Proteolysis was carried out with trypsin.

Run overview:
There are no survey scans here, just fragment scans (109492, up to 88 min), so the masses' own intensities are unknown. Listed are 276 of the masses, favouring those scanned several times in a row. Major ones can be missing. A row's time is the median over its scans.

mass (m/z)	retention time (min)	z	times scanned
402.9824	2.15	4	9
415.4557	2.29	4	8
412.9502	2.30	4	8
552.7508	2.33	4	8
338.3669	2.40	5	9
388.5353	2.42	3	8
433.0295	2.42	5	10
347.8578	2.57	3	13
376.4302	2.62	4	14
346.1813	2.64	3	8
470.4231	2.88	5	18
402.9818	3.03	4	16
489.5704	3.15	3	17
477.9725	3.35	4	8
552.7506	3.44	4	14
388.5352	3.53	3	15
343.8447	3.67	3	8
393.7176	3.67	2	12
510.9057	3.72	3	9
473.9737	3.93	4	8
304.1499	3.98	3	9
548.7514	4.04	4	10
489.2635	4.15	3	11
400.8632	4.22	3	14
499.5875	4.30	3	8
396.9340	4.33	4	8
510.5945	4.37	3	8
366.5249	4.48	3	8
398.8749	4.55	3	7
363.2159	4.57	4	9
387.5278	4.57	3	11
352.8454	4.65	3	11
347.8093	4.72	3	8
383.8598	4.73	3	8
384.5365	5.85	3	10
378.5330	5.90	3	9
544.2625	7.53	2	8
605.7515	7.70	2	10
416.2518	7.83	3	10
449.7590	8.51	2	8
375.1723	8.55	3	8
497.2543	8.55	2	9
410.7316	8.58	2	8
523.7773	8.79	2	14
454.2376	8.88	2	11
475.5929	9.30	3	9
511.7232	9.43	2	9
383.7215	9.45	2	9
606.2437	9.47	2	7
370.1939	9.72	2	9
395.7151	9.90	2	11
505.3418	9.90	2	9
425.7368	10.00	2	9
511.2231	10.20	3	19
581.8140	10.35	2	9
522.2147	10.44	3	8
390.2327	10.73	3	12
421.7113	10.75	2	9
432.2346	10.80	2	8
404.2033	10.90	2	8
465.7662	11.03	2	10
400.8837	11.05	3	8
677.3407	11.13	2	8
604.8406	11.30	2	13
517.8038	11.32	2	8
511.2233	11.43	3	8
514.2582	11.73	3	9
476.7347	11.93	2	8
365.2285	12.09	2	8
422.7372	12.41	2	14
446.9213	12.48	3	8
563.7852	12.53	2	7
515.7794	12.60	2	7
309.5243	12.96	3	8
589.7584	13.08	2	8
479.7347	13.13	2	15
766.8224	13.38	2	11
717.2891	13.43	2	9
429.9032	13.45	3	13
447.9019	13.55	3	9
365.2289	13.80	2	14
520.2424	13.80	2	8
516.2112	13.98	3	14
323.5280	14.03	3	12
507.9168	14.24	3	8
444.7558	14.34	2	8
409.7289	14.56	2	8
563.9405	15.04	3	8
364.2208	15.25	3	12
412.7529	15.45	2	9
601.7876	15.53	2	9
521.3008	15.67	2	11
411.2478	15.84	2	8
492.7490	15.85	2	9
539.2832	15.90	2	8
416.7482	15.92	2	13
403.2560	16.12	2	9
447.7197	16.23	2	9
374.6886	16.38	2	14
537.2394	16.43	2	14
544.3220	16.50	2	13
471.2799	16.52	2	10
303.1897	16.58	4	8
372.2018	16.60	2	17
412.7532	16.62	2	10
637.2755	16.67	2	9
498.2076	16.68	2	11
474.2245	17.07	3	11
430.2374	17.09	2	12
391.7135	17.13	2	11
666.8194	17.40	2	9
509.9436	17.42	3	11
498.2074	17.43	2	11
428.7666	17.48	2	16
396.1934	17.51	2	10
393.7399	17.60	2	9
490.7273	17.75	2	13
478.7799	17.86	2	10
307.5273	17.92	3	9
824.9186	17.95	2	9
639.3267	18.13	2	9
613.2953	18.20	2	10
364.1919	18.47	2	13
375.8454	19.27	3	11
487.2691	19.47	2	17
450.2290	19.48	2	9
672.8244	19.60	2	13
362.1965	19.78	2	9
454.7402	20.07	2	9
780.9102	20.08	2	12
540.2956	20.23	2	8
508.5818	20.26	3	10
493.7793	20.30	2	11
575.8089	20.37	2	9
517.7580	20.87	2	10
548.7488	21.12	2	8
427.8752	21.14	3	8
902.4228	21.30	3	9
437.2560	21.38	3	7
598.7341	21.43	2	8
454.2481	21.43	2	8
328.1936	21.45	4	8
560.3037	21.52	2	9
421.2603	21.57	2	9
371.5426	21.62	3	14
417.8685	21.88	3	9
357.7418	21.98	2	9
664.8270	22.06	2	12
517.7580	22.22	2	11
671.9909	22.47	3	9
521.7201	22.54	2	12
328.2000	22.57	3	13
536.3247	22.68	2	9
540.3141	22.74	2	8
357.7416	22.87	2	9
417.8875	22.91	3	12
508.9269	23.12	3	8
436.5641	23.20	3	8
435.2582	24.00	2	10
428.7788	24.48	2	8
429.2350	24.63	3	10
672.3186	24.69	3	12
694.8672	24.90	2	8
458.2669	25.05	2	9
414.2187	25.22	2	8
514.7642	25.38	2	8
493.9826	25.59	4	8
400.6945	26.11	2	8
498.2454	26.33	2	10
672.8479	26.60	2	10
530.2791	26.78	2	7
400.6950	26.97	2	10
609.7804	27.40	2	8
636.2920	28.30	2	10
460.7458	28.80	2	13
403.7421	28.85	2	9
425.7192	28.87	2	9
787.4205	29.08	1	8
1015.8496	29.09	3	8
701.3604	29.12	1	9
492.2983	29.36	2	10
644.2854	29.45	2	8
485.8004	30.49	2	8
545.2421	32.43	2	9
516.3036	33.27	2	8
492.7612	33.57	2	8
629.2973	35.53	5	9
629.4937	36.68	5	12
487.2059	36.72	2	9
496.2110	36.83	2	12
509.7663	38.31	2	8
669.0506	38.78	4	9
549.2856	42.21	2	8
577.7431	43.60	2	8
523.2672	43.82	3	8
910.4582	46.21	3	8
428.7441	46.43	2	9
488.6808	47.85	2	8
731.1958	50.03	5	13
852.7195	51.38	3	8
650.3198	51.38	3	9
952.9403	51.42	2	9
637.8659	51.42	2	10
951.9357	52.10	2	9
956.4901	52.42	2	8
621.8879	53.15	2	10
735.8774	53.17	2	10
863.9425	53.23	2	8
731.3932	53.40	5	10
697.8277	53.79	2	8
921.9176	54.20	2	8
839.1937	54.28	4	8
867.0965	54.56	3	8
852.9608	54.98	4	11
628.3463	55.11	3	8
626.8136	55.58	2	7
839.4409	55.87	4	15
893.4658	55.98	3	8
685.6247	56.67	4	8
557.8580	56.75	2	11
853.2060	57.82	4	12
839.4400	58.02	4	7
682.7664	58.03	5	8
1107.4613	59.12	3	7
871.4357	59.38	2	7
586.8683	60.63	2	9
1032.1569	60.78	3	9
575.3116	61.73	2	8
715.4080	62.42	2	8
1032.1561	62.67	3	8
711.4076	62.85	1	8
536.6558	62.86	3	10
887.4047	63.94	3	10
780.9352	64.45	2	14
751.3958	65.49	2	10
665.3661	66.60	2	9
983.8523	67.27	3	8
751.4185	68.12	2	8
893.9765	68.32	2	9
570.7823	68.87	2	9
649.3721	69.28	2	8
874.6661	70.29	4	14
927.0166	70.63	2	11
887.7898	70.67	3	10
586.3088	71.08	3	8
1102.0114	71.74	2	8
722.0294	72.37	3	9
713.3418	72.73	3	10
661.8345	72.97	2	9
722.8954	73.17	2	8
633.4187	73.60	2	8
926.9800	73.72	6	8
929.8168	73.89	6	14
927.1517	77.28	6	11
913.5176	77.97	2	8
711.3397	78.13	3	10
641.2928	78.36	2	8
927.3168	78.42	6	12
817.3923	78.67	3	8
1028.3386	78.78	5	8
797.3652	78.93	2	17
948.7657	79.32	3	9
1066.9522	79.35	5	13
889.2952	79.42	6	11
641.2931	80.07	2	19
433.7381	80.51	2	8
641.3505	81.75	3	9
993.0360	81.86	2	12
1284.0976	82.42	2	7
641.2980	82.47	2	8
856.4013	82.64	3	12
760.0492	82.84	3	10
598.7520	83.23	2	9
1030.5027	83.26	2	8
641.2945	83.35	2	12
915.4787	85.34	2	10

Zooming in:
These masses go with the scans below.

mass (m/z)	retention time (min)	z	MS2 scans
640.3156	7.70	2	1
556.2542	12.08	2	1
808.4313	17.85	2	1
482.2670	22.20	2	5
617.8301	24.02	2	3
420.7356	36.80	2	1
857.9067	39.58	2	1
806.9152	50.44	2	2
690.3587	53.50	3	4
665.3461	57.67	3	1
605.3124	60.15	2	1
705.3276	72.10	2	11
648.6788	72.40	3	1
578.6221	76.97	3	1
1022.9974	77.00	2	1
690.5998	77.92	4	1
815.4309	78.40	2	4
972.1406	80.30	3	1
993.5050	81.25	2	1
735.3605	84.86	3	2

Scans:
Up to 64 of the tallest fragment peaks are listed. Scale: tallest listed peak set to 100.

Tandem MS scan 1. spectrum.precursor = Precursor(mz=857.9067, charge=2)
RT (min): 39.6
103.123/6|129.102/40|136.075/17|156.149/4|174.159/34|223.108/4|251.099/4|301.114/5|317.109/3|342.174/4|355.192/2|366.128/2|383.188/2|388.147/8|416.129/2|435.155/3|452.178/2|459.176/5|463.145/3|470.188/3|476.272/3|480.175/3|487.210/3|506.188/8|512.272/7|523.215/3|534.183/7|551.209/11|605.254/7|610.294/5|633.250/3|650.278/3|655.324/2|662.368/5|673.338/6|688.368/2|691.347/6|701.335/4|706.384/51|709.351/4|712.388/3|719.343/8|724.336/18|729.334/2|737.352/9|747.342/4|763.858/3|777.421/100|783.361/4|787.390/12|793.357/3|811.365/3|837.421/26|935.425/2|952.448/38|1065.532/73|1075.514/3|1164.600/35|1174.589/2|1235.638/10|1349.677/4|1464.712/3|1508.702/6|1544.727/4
Likeliest peptide: YSDNAVLDINSSNFR, 99%
Identified fragments:
610.29  y5
724.34  y6
837.42  y7
952.45  y8
1065.53  y9
1164.60  y10
1235.64  y11
1349.68  y12
1464.71  y13
251.10  b2
366.13  b3
480.18  b4
551.21  b5
650.28  b6
935.43  y8-NH3
463.15  b4-NH3
534.18  b5-NH3
633.25  b6-NH3
223.11  a2
452.18  a4
523.22  a5
301.11  int. DNA
317.11  int. SDN
388.15  int. SDNA
136.08  imm(Y)

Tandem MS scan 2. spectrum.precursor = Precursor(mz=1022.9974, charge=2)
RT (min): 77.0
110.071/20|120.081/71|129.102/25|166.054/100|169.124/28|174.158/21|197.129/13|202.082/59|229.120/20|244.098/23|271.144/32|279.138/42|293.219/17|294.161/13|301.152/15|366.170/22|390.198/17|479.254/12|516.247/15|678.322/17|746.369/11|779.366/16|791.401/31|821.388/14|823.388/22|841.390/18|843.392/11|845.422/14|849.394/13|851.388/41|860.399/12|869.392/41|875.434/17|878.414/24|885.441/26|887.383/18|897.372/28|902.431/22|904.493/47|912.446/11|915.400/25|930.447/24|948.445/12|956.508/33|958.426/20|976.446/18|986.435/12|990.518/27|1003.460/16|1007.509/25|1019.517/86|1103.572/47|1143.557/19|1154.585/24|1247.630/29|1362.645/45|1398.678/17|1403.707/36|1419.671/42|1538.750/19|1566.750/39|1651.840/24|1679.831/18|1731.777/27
Likeliest peptide: RTEYQLLDIDDGFLSLM[+15.9949], 99%
Identified fragments:
166.05  y1
279.14  y2
366.17  y3
479.25  y4
678.32  b5
791.40  b6
904.49  b7
1019.52  b8
1247.63  b10
1362.65  b11
1419.67  b12
1566.75  b13
1679.83  b14
1538.75  a13
1651.84  a14
120.08  imm(F)

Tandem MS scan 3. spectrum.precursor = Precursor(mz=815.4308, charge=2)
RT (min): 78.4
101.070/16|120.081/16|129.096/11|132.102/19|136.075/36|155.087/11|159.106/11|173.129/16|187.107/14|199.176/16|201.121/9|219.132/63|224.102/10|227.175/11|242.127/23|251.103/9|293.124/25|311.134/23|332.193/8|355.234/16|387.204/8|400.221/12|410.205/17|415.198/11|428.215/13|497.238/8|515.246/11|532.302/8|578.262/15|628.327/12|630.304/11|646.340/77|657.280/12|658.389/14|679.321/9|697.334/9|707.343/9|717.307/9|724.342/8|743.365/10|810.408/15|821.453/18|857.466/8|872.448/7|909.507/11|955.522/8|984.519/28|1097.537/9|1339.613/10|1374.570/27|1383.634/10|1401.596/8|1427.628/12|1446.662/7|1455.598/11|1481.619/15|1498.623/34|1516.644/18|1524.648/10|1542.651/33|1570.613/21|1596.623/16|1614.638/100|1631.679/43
Likeliest peptide: LLQFGVYYPGSSVSL, 99%
Identified fragments:
132.10  y1
219.13  y2
646.34  y7
227.18  b2
355.23  b3
658.39  b6
821.45  b7
984.52  b8
201.12  y2-H2O
628.33  y7-H2O
428.22  int. PGSSV
515.25  int. PGSSVS
101.07  imm(Q)
120.08  imm(F)
136.08  imm(Y)

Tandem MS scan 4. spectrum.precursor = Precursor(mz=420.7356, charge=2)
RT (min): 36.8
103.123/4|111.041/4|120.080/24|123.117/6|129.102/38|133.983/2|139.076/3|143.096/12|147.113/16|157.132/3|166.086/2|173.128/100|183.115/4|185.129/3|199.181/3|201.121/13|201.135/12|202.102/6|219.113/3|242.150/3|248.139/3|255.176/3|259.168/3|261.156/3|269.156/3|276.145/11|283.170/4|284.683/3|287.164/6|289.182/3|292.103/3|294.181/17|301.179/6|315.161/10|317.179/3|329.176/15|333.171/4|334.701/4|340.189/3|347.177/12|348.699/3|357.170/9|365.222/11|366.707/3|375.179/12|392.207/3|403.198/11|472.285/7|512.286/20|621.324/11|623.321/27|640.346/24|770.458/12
Likeliest peptide: SLQFAFK, 99%
Identified fragments:
147.11  y1
294.18  y2
365.22  y3
512.29  y4
640.35  y5
201.12  b2
129.10  y1-H2O
623.32  y5-NH3
183.12  b2-H2O
173.13  a2
219.11  int. FA
242.15  int. LQ
120.08  imm(F)

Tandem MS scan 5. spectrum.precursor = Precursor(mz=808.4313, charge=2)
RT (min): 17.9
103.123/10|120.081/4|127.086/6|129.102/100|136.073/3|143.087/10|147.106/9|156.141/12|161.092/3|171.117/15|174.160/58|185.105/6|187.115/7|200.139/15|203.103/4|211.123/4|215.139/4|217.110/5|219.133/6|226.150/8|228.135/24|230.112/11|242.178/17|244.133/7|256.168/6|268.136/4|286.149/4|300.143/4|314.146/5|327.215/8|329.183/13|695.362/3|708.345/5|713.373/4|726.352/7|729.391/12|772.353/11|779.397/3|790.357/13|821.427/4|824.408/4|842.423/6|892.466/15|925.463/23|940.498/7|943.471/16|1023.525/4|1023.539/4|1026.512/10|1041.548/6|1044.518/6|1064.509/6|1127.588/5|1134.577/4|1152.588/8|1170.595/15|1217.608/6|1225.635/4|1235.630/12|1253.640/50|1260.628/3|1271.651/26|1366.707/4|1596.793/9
Likeliest peptide: NLTPKPTSTTETIAAA, 90%
Identified fragments:
161.09  y2
228.14  b2
329.18  b3
940.50  b9
1041.55  b10
1170.60  b11
1271.65  b12
1044.52  y11-H2O
1023.54  b10-H2O
1152.59  b11-H2O
1253.64  b12-H2O
1366.71  b13-H2O
200.14  a2
256.17  int. IAA

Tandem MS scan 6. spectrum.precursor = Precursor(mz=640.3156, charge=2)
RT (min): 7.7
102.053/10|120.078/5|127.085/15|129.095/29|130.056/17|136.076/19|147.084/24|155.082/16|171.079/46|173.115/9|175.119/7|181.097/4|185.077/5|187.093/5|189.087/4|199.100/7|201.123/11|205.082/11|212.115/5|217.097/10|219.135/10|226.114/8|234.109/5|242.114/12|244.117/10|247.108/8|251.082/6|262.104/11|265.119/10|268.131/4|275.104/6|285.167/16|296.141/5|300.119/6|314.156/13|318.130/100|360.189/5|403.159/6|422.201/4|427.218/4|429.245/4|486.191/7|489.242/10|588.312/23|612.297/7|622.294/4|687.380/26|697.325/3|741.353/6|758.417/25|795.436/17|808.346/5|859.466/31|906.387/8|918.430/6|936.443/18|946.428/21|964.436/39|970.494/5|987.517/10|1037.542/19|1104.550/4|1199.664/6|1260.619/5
Likeliest peptide: EYQTAVVENAR, 98%
Identified fragments:
175.12  y1
489.24  y4
588.31  y5
687.38  y6
758.42  y7
859.47  y8
987.52  y9
970.49  y9-NH3
275.10  b2-H2O
403.16  b3-H2O
265.12  a2
136.08  imm(Y)

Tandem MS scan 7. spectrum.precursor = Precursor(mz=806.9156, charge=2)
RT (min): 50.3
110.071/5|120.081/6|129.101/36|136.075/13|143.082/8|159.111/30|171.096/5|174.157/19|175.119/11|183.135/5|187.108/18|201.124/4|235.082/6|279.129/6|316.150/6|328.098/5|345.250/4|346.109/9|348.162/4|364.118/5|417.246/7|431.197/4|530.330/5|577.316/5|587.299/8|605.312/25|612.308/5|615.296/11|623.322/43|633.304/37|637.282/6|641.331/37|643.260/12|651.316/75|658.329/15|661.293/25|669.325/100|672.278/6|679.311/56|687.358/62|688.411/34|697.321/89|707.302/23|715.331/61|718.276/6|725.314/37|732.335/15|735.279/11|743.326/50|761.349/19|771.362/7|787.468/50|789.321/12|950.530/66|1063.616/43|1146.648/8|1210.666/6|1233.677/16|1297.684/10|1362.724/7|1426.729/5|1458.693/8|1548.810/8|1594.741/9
Likeliest peptide: SVESM[+15.9949]LYVGTILER, 99%
Identified fragments:
175.12  y1
417.25  y3
530.33  y4
787.47  y7
950.53  y8
1063.62  y9
1297.68  y11
1426.73  y12
187.11  b2
316.15  b3
1146.65  y10-CH4SO
1233.68  y11-CH4SO
1362.72  y12-CH4SO
159.11  a2
346.11  int. ESM[+15.9949]-H2O
348.16  int. SM[+15.9949]L
364.12  int. ESM[+15.9949]
136.08  imm(Y)

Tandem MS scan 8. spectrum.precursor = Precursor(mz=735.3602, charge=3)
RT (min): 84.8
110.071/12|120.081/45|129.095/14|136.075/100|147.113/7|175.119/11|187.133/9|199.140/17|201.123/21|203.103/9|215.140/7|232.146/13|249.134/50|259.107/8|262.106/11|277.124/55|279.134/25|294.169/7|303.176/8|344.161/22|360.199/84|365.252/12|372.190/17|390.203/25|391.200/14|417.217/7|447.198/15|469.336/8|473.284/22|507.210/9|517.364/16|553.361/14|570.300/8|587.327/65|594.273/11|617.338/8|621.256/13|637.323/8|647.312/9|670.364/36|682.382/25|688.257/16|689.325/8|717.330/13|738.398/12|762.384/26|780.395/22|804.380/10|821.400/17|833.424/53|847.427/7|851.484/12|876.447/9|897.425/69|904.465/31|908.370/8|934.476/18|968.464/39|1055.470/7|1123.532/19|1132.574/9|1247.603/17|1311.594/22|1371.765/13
Likeliest peptide: EFILNYIDDLAYM[+15.9949]NIGAGR, 99%
Identified fragments:
175.12  y1
303.18  y3
360.20  y4
473.28  y5
587.33  y6
294.17  y6 2+
897.43  y8
968.46  y9
1311.59  y12
390.20  b3
780.40  b6
1123.53  b9
570.30  y6-NH3
670.36  y7-CH4SO
717.33  y7-NH3
833.42  y8-CH4SO
904.47  y9-CH4SO
1132.57  y11-CH4SO
1247.60  y12-CH4SO
259.11  b2-H2O
372.19  b3-H2O
762.38  b6-H2O
876.45  b7-NH3
391.20  int. LNY
507.21  int. YIDD
120.08  imm(F)
136.08  imm(Y)

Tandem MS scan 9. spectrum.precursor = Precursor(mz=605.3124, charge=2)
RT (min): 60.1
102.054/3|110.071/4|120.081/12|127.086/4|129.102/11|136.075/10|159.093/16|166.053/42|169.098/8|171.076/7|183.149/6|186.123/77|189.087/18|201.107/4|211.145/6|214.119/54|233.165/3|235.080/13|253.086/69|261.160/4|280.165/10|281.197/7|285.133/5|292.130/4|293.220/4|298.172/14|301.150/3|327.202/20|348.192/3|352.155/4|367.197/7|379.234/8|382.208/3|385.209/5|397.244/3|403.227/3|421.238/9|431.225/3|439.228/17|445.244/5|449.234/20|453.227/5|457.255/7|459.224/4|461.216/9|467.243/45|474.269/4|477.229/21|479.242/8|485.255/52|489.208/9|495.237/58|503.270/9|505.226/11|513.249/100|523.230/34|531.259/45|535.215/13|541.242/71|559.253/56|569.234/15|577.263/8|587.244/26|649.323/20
Likeliest peptide: NVIFSPLSVSM[+15.9949], 99%
Identified fragments:
166.05  y1
253.09  y2
352.16  y3
649.32  y6
214.12  b2
327.20  b3
474.27  b4
102.05  y1-CH4SO
189.09  y2-CH4SO
186.12  a2
348.19  int. IFS
385.21  int. SPLS
397.24  int. PLSV
445.24  int. IFSP
120.08  imm(F)

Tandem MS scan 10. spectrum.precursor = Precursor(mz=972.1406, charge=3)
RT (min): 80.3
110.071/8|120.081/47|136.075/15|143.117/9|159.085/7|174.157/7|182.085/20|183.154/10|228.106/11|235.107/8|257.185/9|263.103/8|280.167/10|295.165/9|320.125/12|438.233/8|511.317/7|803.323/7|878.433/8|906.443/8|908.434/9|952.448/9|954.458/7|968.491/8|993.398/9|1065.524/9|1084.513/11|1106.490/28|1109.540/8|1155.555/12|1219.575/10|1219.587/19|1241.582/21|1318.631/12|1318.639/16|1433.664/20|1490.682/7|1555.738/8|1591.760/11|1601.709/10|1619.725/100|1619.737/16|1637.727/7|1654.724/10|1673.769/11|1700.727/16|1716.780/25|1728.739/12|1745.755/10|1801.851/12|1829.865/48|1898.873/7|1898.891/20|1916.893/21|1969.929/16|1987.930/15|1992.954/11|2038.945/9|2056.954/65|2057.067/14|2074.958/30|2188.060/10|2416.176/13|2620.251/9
Likeliest peptide: GWHM[+15.9949]VDNHILVDGEPISASILDFGLY, 90%; else GW[+15.9949]HMVDNHILVDGEPISASILDFGLY, 5%
Identified fragments (top candidate):
182.09  y1
295.17  y2
993.40  b8
1106.49  b9
1219.58  b10
1318.64  b11
1433.66  b12
1490.68  b13
1619.73  b14
1716.78  b15
1829.87  b16
1916.89  b17
1987.93  b18
2074.96  b19
2188.06  b20
2416.18  b22
2620.25  b24
1555.74  b14-CH4SO
1601.71  b14-H2O
906.44  b16-H2O 2+
1898.89  b17-H2O
1969.93  b18-H2O
2056.95  b19-H2O
235.11  int. DF-CO
263.10  int. DF
320.13  int. DFG
110.07  imm(H)
120.08  imm(F)
136.08  imm(Y)

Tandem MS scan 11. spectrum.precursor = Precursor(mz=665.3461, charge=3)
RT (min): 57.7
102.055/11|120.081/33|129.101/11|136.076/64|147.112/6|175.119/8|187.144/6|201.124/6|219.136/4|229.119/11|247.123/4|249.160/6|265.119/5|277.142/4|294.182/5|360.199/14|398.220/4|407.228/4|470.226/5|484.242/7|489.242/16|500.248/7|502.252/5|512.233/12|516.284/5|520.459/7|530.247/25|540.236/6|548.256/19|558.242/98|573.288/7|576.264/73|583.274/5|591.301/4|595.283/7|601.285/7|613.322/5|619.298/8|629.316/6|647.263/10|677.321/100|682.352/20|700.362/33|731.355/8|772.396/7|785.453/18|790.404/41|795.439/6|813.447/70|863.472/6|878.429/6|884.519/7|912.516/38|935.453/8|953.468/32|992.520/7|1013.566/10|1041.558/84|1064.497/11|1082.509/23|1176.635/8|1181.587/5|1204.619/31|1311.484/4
Likeliest peptide: IRDDISIVEYLTSEANR, 99%
Identified fragments:
175.12  y1
360.20  y3
489.24  y4
677.32  y6
790.40  y7
953.47  y8
1082.51  y9
1181.59  y10
500.25  b4
700.36  b6
813.45  b7
407.23  b7 2+
912.52  b8
1041.56  b9
1204.62  b10
772.40  y7-H2O
935.45  y8-H2O
1064.50  y9-H2O
682.35  b6-H2O
795.44  b7-H2O
398.22  b7-H2O 2+
785.45  a7
884.52  a8
1013.57  a9
201.12  int. IS
229.12  int. DI
102.06  imm(E)
136.08  imm(Y)

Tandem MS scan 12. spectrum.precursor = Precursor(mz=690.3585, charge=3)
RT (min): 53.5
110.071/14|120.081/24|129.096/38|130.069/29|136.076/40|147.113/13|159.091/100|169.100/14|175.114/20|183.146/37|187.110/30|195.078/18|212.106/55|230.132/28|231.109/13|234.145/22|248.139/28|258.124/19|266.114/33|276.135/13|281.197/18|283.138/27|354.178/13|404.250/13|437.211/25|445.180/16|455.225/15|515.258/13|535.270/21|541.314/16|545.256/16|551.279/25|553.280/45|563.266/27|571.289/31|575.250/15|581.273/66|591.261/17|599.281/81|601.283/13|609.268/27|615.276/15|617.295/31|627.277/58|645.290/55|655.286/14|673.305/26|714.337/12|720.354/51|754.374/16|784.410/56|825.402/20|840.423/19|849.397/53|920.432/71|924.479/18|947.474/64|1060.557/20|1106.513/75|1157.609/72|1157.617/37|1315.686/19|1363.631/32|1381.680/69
Likeliest peptide: NPAATIWGTPLYWGHAVSK, 99%
Identified fragments:
147.11  y1
234.15  y2
404.25  y4
541.31  y5
784.41  y7
947.47  y8
1060.56  y9
1157.61  y10
1315.69  y12
283.14  b3
354.18  b4
455.23  b5
195.08  b2-NH3
266.11  b3-NH3
437.21  b5-H2O
551.28  b6-NH3
110.07  imm(H)
136.08  imm(Y)
159.09  imm(W)

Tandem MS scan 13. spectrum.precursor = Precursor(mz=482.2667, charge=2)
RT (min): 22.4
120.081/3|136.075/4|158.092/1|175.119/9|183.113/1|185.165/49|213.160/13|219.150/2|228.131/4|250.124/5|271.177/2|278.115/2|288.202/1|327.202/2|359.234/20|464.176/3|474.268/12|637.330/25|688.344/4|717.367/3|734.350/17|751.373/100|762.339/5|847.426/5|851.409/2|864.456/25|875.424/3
Likeliest peptide: VLNYDALR, 99%
Identified fragments:
175.12  y1
288.20  y2
474.27  y4
637.33  y5
751.37  y6
864.46  y7
213.16  b2
327.20  b3
158.09  y1-NH3
271.18  y2-NH3
734.35  y6-NH3
847.43  y7-NH3
185.17  a2
278.12  int. NY
464.18  int. NYDA
136.08  imm(Y)

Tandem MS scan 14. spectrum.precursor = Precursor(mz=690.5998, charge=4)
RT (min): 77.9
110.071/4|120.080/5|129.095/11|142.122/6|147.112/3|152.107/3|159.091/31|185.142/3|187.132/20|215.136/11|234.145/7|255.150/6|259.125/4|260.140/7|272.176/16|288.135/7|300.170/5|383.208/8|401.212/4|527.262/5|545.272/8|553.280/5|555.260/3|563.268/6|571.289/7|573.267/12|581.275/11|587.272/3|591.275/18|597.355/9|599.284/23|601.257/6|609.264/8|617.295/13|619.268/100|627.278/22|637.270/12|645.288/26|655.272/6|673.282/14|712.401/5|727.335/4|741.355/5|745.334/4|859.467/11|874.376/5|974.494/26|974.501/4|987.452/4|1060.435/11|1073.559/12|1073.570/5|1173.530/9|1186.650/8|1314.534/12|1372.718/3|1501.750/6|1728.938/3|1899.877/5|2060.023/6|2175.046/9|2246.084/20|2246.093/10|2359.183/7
Likeliest peptide: LTWLADTDDKVEADLVDFDHLISK, 99%
Identified fragments:
147.11  y1
234.15  y2
712.40  y6
859.47  y7
974.49  y8
1073.56  y9
1186.65  y10
1372.72  y12
1501.75  y13
1728.94  y15
2060.02  y18
2175.05  y19
2246.08  y20
2359.18  y21
215.14  b2
401.21  b3
383.21  b3-H2O
571.29  b10-H2O 2+
110.07  imm(H)
120.08  imm(F)
159.09  imm(W)

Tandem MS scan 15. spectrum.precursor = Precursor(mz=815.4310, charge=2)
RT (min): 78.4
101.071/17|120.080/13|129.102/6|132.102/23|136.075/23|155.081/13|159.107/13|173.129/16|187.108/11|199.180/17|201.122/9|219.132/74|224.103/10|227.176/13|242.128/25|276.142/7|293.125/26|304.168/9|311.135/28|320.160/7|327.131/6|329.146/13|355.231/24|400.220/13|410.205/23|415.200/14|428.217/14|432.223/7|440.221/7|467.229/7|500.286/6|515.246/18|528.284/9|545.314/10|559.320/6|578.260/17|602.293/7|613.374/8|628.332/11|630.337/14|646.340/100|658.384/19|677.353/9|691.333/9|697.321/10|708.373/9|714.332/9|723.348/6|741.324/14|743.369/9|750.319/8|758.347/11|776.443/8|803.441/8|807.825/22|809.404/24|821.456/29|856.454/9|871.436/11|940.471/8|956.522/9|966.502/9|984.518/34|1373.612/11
The same precursor as scan 3 and at about the same time. Recurring here: scan 3's b2, b3, b6, b7, b8, y1, y2 and y7.
Likeliest peptide: LLQFGVYYPGSSVSL, 99%
Identified fragments:
132.10  y1
219.13  y2
646.34  y7
809.40  y8
227.18  b2
355.23  b3
559.32  b5
658.38  b6
821.46  b7
984.52  b8
201.12  y2-H2O
628.33  y7-H2O
803.44  b7-H2O
966.50  b8-H2O
199.18  a2
956.52  a8
155.08  int. PG
187.11  int. SV
304.17  int. FGV
320.16  int. GVY
327.13  int. YY
329.15  int. PGSS
428.22  int. PGSSV
432.22  int. QFGV
467.23  int. FGVY
515.25  int. PGSSVS
101.07  imm(Q)
120.08  imm(F)
136.08  imm(Y)

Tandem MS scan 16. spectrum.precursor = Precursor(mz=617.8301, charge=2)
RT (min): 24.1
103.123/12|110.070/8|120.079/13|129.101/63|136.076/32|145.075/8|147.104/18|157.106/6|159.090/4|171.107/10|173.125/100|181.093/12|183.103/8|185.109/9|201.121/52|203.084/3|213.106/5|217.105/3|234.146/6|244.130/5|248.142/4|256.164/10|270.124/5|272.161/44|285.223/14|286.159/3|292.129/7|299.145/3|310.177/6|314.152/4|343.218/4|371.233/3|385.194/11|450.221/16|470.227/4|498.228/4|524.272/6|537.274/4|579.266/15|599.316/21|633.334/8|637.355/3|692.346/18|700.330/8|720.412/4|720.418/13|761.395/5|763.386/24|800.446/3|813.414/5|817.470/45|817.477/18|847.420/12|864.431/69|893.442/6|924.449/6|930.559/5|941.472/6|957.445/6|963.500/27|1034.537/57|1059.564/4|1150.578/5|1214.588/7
Likeliest peptide: SIAVTALESESK, 99%
Identified fragments:
234.15  y2
450.22  y4
579.27  y5
692.35  y6
763.39  y7
864.43  y8
963.50  y9
1034.54  y10
201.12  b2
272.16  b3
371.23  b4
129.10  y1-H2O

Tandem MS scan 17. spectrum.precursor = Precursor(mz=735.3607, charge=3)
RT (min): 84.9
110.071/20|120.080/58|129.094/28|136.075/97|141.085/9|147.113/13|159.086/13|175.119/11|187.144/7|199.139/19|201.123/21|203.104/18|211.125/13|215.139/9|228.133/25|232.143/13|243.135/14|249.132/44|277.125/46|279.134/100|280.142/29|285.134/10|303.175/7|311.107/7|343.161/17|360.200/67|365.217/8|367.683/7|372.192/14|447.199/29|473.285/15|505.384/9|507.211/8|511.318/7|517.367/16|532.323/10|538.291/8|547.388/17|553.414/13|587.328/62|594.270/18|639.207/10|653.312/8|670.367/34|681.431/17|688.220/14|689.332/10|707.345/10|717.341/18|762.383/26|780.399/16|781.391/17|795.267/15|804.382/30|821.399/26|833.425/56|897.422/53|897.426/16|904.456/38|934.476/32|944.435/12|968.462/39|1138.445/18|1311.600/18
Same precursor as scan 8 and at about the same time. Shared peaks include that scan's y1, y3, y4, y5, y6, y8, y9 and y12.
Likeliest peptide: EFILNYIDDLAYM[+15.9949]NIGAGR, 99%
Identified fragments:
175.12  y1
232.14  y2
303.18  y3
360.20  y4
473.29  y5
587.33  y6
367.68  y7 2+
897.43  y8
968.46  y9
1311.60  y12
780.40  b6
670.37  y7-CH4SO
717.34  y7-NH3
833.43  y8-CH4SO
372.19  b3-H2O
762.38  b6-H2O
507.21  int. YIDD
120.08  imm(F)
136.08  imm(Y)

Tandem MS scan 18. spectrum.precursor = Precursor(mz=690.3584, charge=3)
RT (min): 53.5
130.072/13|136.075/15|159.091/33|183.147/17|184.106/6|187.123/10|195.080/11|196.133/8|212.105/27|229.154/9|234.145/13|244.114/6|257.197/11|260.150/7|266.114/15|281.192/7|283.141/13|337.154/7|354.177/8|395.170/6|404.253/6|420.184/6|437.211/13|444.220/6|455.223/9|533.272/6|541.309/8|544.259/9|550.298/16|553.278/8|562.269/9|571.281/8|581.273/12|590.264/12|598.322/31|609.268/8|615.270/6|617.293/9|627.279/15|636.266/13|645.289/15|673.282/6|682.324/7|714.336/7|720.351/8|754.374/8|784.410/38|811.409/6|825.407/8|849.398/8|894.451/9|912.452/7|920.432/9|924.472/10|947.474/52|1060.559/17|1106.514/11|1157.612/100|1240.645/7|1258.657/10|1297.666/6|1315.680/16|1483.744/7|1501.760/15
The same precursor as scan 12 and at about the same time. Recurring here: scan 12's y2, y4, y5, y7, y8, y9, y10 and y12.
Likeliest peptide: NPAATIWGTPLYWGHAVSK, 99%
Identified fragments:
234.15  y2
404.25  y4
541.31  y5
784.41  y7
947.47  y8
1060.56  y9
1157.61  y10
1258.66  y11
1315.68  y12
1501.76  y13
212.11  b2
283.14  b3
354.18  b4
455.22  b5
811.41  b8
912.45  b9
1240.65  y11-H2O
1297.67  y12-H2O
1483.74  y13-H2O
266.11  b3-NH3
337.15  b4-NH3
437.21  b5-H2O
550.30  b6-H2O
894.45  b9-H2O
184.11  a2
136.08  imm(Y)
159.09  imm(W)

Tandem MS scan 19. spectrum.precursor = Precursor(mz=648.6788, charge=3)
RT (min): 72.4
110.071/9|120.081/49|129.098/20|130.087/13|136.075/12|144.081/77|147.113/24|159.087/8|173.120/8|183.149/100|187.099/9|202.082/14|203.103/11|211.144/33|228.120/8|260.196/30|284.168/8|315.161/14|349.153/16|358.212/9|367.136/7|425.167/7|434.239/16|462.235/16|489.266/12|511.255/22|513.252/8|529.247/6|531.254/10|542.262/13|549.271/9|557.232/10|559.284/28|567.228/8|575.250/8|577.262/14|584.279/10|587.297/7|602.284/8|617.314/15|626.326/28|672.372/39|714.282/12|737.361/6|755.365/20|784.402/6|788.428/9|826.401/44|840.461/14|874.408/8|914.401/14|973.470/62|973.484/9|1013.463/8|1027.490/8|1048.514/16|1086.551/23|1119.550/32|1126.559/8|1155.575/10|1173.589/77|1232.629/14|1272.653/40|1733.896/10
Likeliest peptide: PIFSNIVSLFAEHNDLK, 99%
Identified fragments:
147.11  y1
260.20  y2
489.27  y4
626.33  y5
755.37  y6
826.40  y7
973.47  y8
1086.55  y9
1173.59  y10
587.30  y10 2+
1272.65  y11
1733.90  y15
211.14  b2
358.21  b3
559.28  b5
672.37  b6
130.09  y1-NH3
737.36  y6-H2O
1155.58  y10-H2O
542.26  b5-NH3
840.46  b8-H2O
183.15  a2
202.08  int. SN
349.15  int. FSN
367.14  int. HND
462.24  int. IFSN
110.07  imm(H)
120.08  imm(F)

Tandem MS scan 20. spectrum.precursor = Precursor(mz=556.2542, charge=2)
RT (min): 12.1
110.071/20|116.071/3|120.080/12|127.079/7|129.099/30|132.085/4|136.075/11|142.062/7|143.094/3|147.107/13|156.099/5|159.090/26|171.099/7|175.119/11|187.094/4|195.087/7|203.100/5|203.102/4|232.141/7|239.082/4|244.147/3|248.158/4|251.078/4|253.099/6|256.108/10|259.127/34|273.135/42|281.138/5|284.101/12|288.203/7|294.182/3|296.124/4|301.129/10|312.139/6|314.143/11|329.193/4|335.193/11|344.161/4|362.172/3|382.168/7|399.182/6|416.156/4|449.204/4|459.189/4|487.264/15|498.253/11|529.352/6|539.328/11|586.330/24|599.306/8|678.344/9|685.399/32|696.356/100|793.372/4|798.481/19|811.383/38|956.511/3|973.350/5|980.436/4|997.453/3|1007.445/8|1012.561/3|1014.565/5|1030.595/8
Likeliest peptide: NWDPTYSTK, 99%
Identified fragments:
248.16  y2
335.19  y3
498.25  y4
599.31  y5
696.36  y6
811.38  y7
997.45  y8
301.13  b2
416.16  b3
678.34  y6-H2O
793.37  y7-H2O
980.44  y8-NH3
284.10  b2-NH3
273.14  a2
344.16  int. PTY-H2O
362.17  int. PTY
449.20  int. PTYS
136.08  imm(Y)
159.09  imm(W)

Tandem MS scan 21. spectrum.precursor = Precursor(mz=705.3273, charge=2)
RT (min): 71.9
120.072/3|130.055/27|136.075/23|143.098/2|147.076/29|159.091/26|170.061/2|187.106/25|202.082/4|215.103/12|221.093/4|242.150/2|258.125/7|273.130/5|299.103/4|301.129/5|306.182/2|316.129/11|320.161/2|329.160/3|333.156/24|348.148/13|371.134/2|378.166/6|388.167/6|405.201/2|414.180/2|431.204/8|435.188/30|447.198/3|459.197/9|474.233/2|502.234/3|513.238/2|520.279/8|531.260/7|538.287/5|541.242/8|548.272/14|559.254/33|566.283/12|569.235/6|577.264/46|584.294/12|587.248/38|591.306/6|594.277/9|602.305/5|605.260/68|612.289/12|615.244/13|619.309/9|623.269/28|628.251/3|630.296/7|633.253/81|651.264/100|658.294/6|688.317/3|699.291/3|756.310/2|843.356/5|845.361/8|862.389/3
Likeliest peptide: DVYGIAWASNWQ, 99%
Identified fragments:
147.08  y1
333.16  y2
447.20  y3
862.39  y7
215.10  b2
378.17  b3
435.19  b4
548.27  b5
619.31  b6
316.13  y2-NH3
845.36  y7-NH3
187.11  a2
520.28  a5
242.15  int. GIA
320.16  int. VYG
329.16  int. AWA
459.20  int. WASN
136.08  imm(Y)
159.09  imm(W)

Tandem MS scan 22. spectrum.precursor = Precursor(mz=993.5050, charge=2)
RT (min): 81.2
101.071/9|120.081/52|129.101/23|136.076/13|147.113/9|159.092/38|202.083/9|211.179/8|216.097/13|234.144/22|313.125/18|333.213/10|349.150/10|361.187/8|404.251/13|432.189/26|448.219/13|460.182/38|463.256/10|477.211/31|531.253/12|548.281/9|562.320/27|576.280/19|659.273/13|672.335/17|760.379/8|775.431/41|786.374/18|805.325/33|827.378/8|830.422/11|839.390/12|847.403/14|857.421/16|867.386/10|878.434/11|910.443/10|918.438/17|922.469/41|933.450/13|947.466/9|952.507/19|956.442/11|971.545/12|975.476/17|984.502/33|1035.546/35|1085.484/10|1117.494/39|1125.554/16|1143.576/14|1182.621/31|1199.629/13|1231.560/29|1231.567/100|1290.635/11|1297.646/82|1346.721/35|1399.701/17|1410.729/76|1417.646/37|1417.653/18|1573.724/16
Likeliest peptide: QSNFVIDFLM[+15.9949]GGVSAAVSK, 99%
Identified fragments:
147.11  y1
234.14  y2
333.21  y3
404.25  y4
562.32  y6
775.43  y9
922.47  y10
1035.55  y11
1182.62  y12
1297.65  y13
1410.73  y14
216.10  b2
477.21  b4
576.28  b5
129.10  y1-H2O
460.18  b4-NH3
672.34  b6-NH3
786.37  b7-H2O
933.45  b8-H2O
101.07  a1
548.28  a5
984.50  precursor-H2O 2+
202.08  int. SN
349.15  int. SNF
361.19  int. NFV
448.22  int. SNFV
120.08  imm(F)

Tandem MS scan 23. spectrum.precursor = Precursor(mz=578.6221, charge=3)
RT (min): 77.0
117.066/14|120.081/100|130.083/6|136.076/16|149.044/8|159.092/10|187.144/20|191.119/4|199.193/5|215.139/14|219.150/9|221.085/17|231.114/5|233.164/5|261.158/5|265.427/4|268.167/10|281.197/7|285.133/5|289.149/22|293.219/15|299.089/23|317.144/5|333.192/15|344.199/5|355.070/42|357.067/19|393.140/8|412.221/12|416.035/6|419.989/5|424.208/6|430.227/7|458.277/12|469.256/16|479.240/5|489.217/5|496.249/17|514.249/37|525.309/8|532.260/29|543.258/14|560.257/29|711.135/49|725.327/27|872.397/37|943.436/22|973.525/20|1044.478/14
Likeliest peptide: GSATILFTAFNDYWK, 99%
Identified fragments:
333.19  y2
496.25  y3
725.33  y5
872.40  y6
943.44  y7
1044.48  y8
317.14  b4
430.23  b5
412.22  b5-H2O
525.31  b6-H2O
117.07  a2
289.15  a4
393.14  int. NDY
120.08  imm(F)
136.08  imm(Y)
159.09  imm(W)

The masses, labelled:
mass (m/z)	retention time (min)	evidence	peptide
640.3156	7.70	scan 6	EYQTAVVENAR
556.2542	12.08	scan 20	NWDPTYSTK
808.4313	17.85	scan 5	NLTPKPTSTTETIAAA
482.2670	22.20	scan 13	VLNYDALR
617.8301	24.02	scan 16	SIAVTALESESK
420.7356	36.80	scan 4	SLQFAFK
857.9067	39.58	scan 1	YSDNAVLDINSSNFR
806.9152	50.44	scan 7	SVESM[+15.9949]LYVGTILER
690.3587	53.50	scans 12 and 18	NPAATIWGTPLYWGHAVSK
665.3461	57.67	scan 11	IRDDISIVEYLTSEANR
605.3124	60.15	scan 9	NVIFSPLSVSM[+15.9949]
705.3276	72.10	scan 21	DVYGIAWASNWQ
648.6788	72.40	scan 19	PIFSNIVSLFAEHNDLK
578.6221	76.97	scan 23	GSATILFTAFNDYWK
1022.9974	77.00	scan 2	RTEYQLLDIDDGFLSLM[+15.9949]
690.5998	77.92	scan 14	LTWLADTDDKVEADLVDFDHLISK
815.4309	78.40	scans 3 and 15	LLQFGVYYPGSSVSL
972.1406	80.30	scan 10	GWHM[+15.9949]VDNHILVDGEPISASILDFGLY (site uncertain)
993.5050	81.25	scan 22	QSNFVIDFLM[+15.9949]GGVSAAVSK
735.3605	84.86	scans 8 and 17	EFILNYIDDLAYM[+15.9949]NIGAGR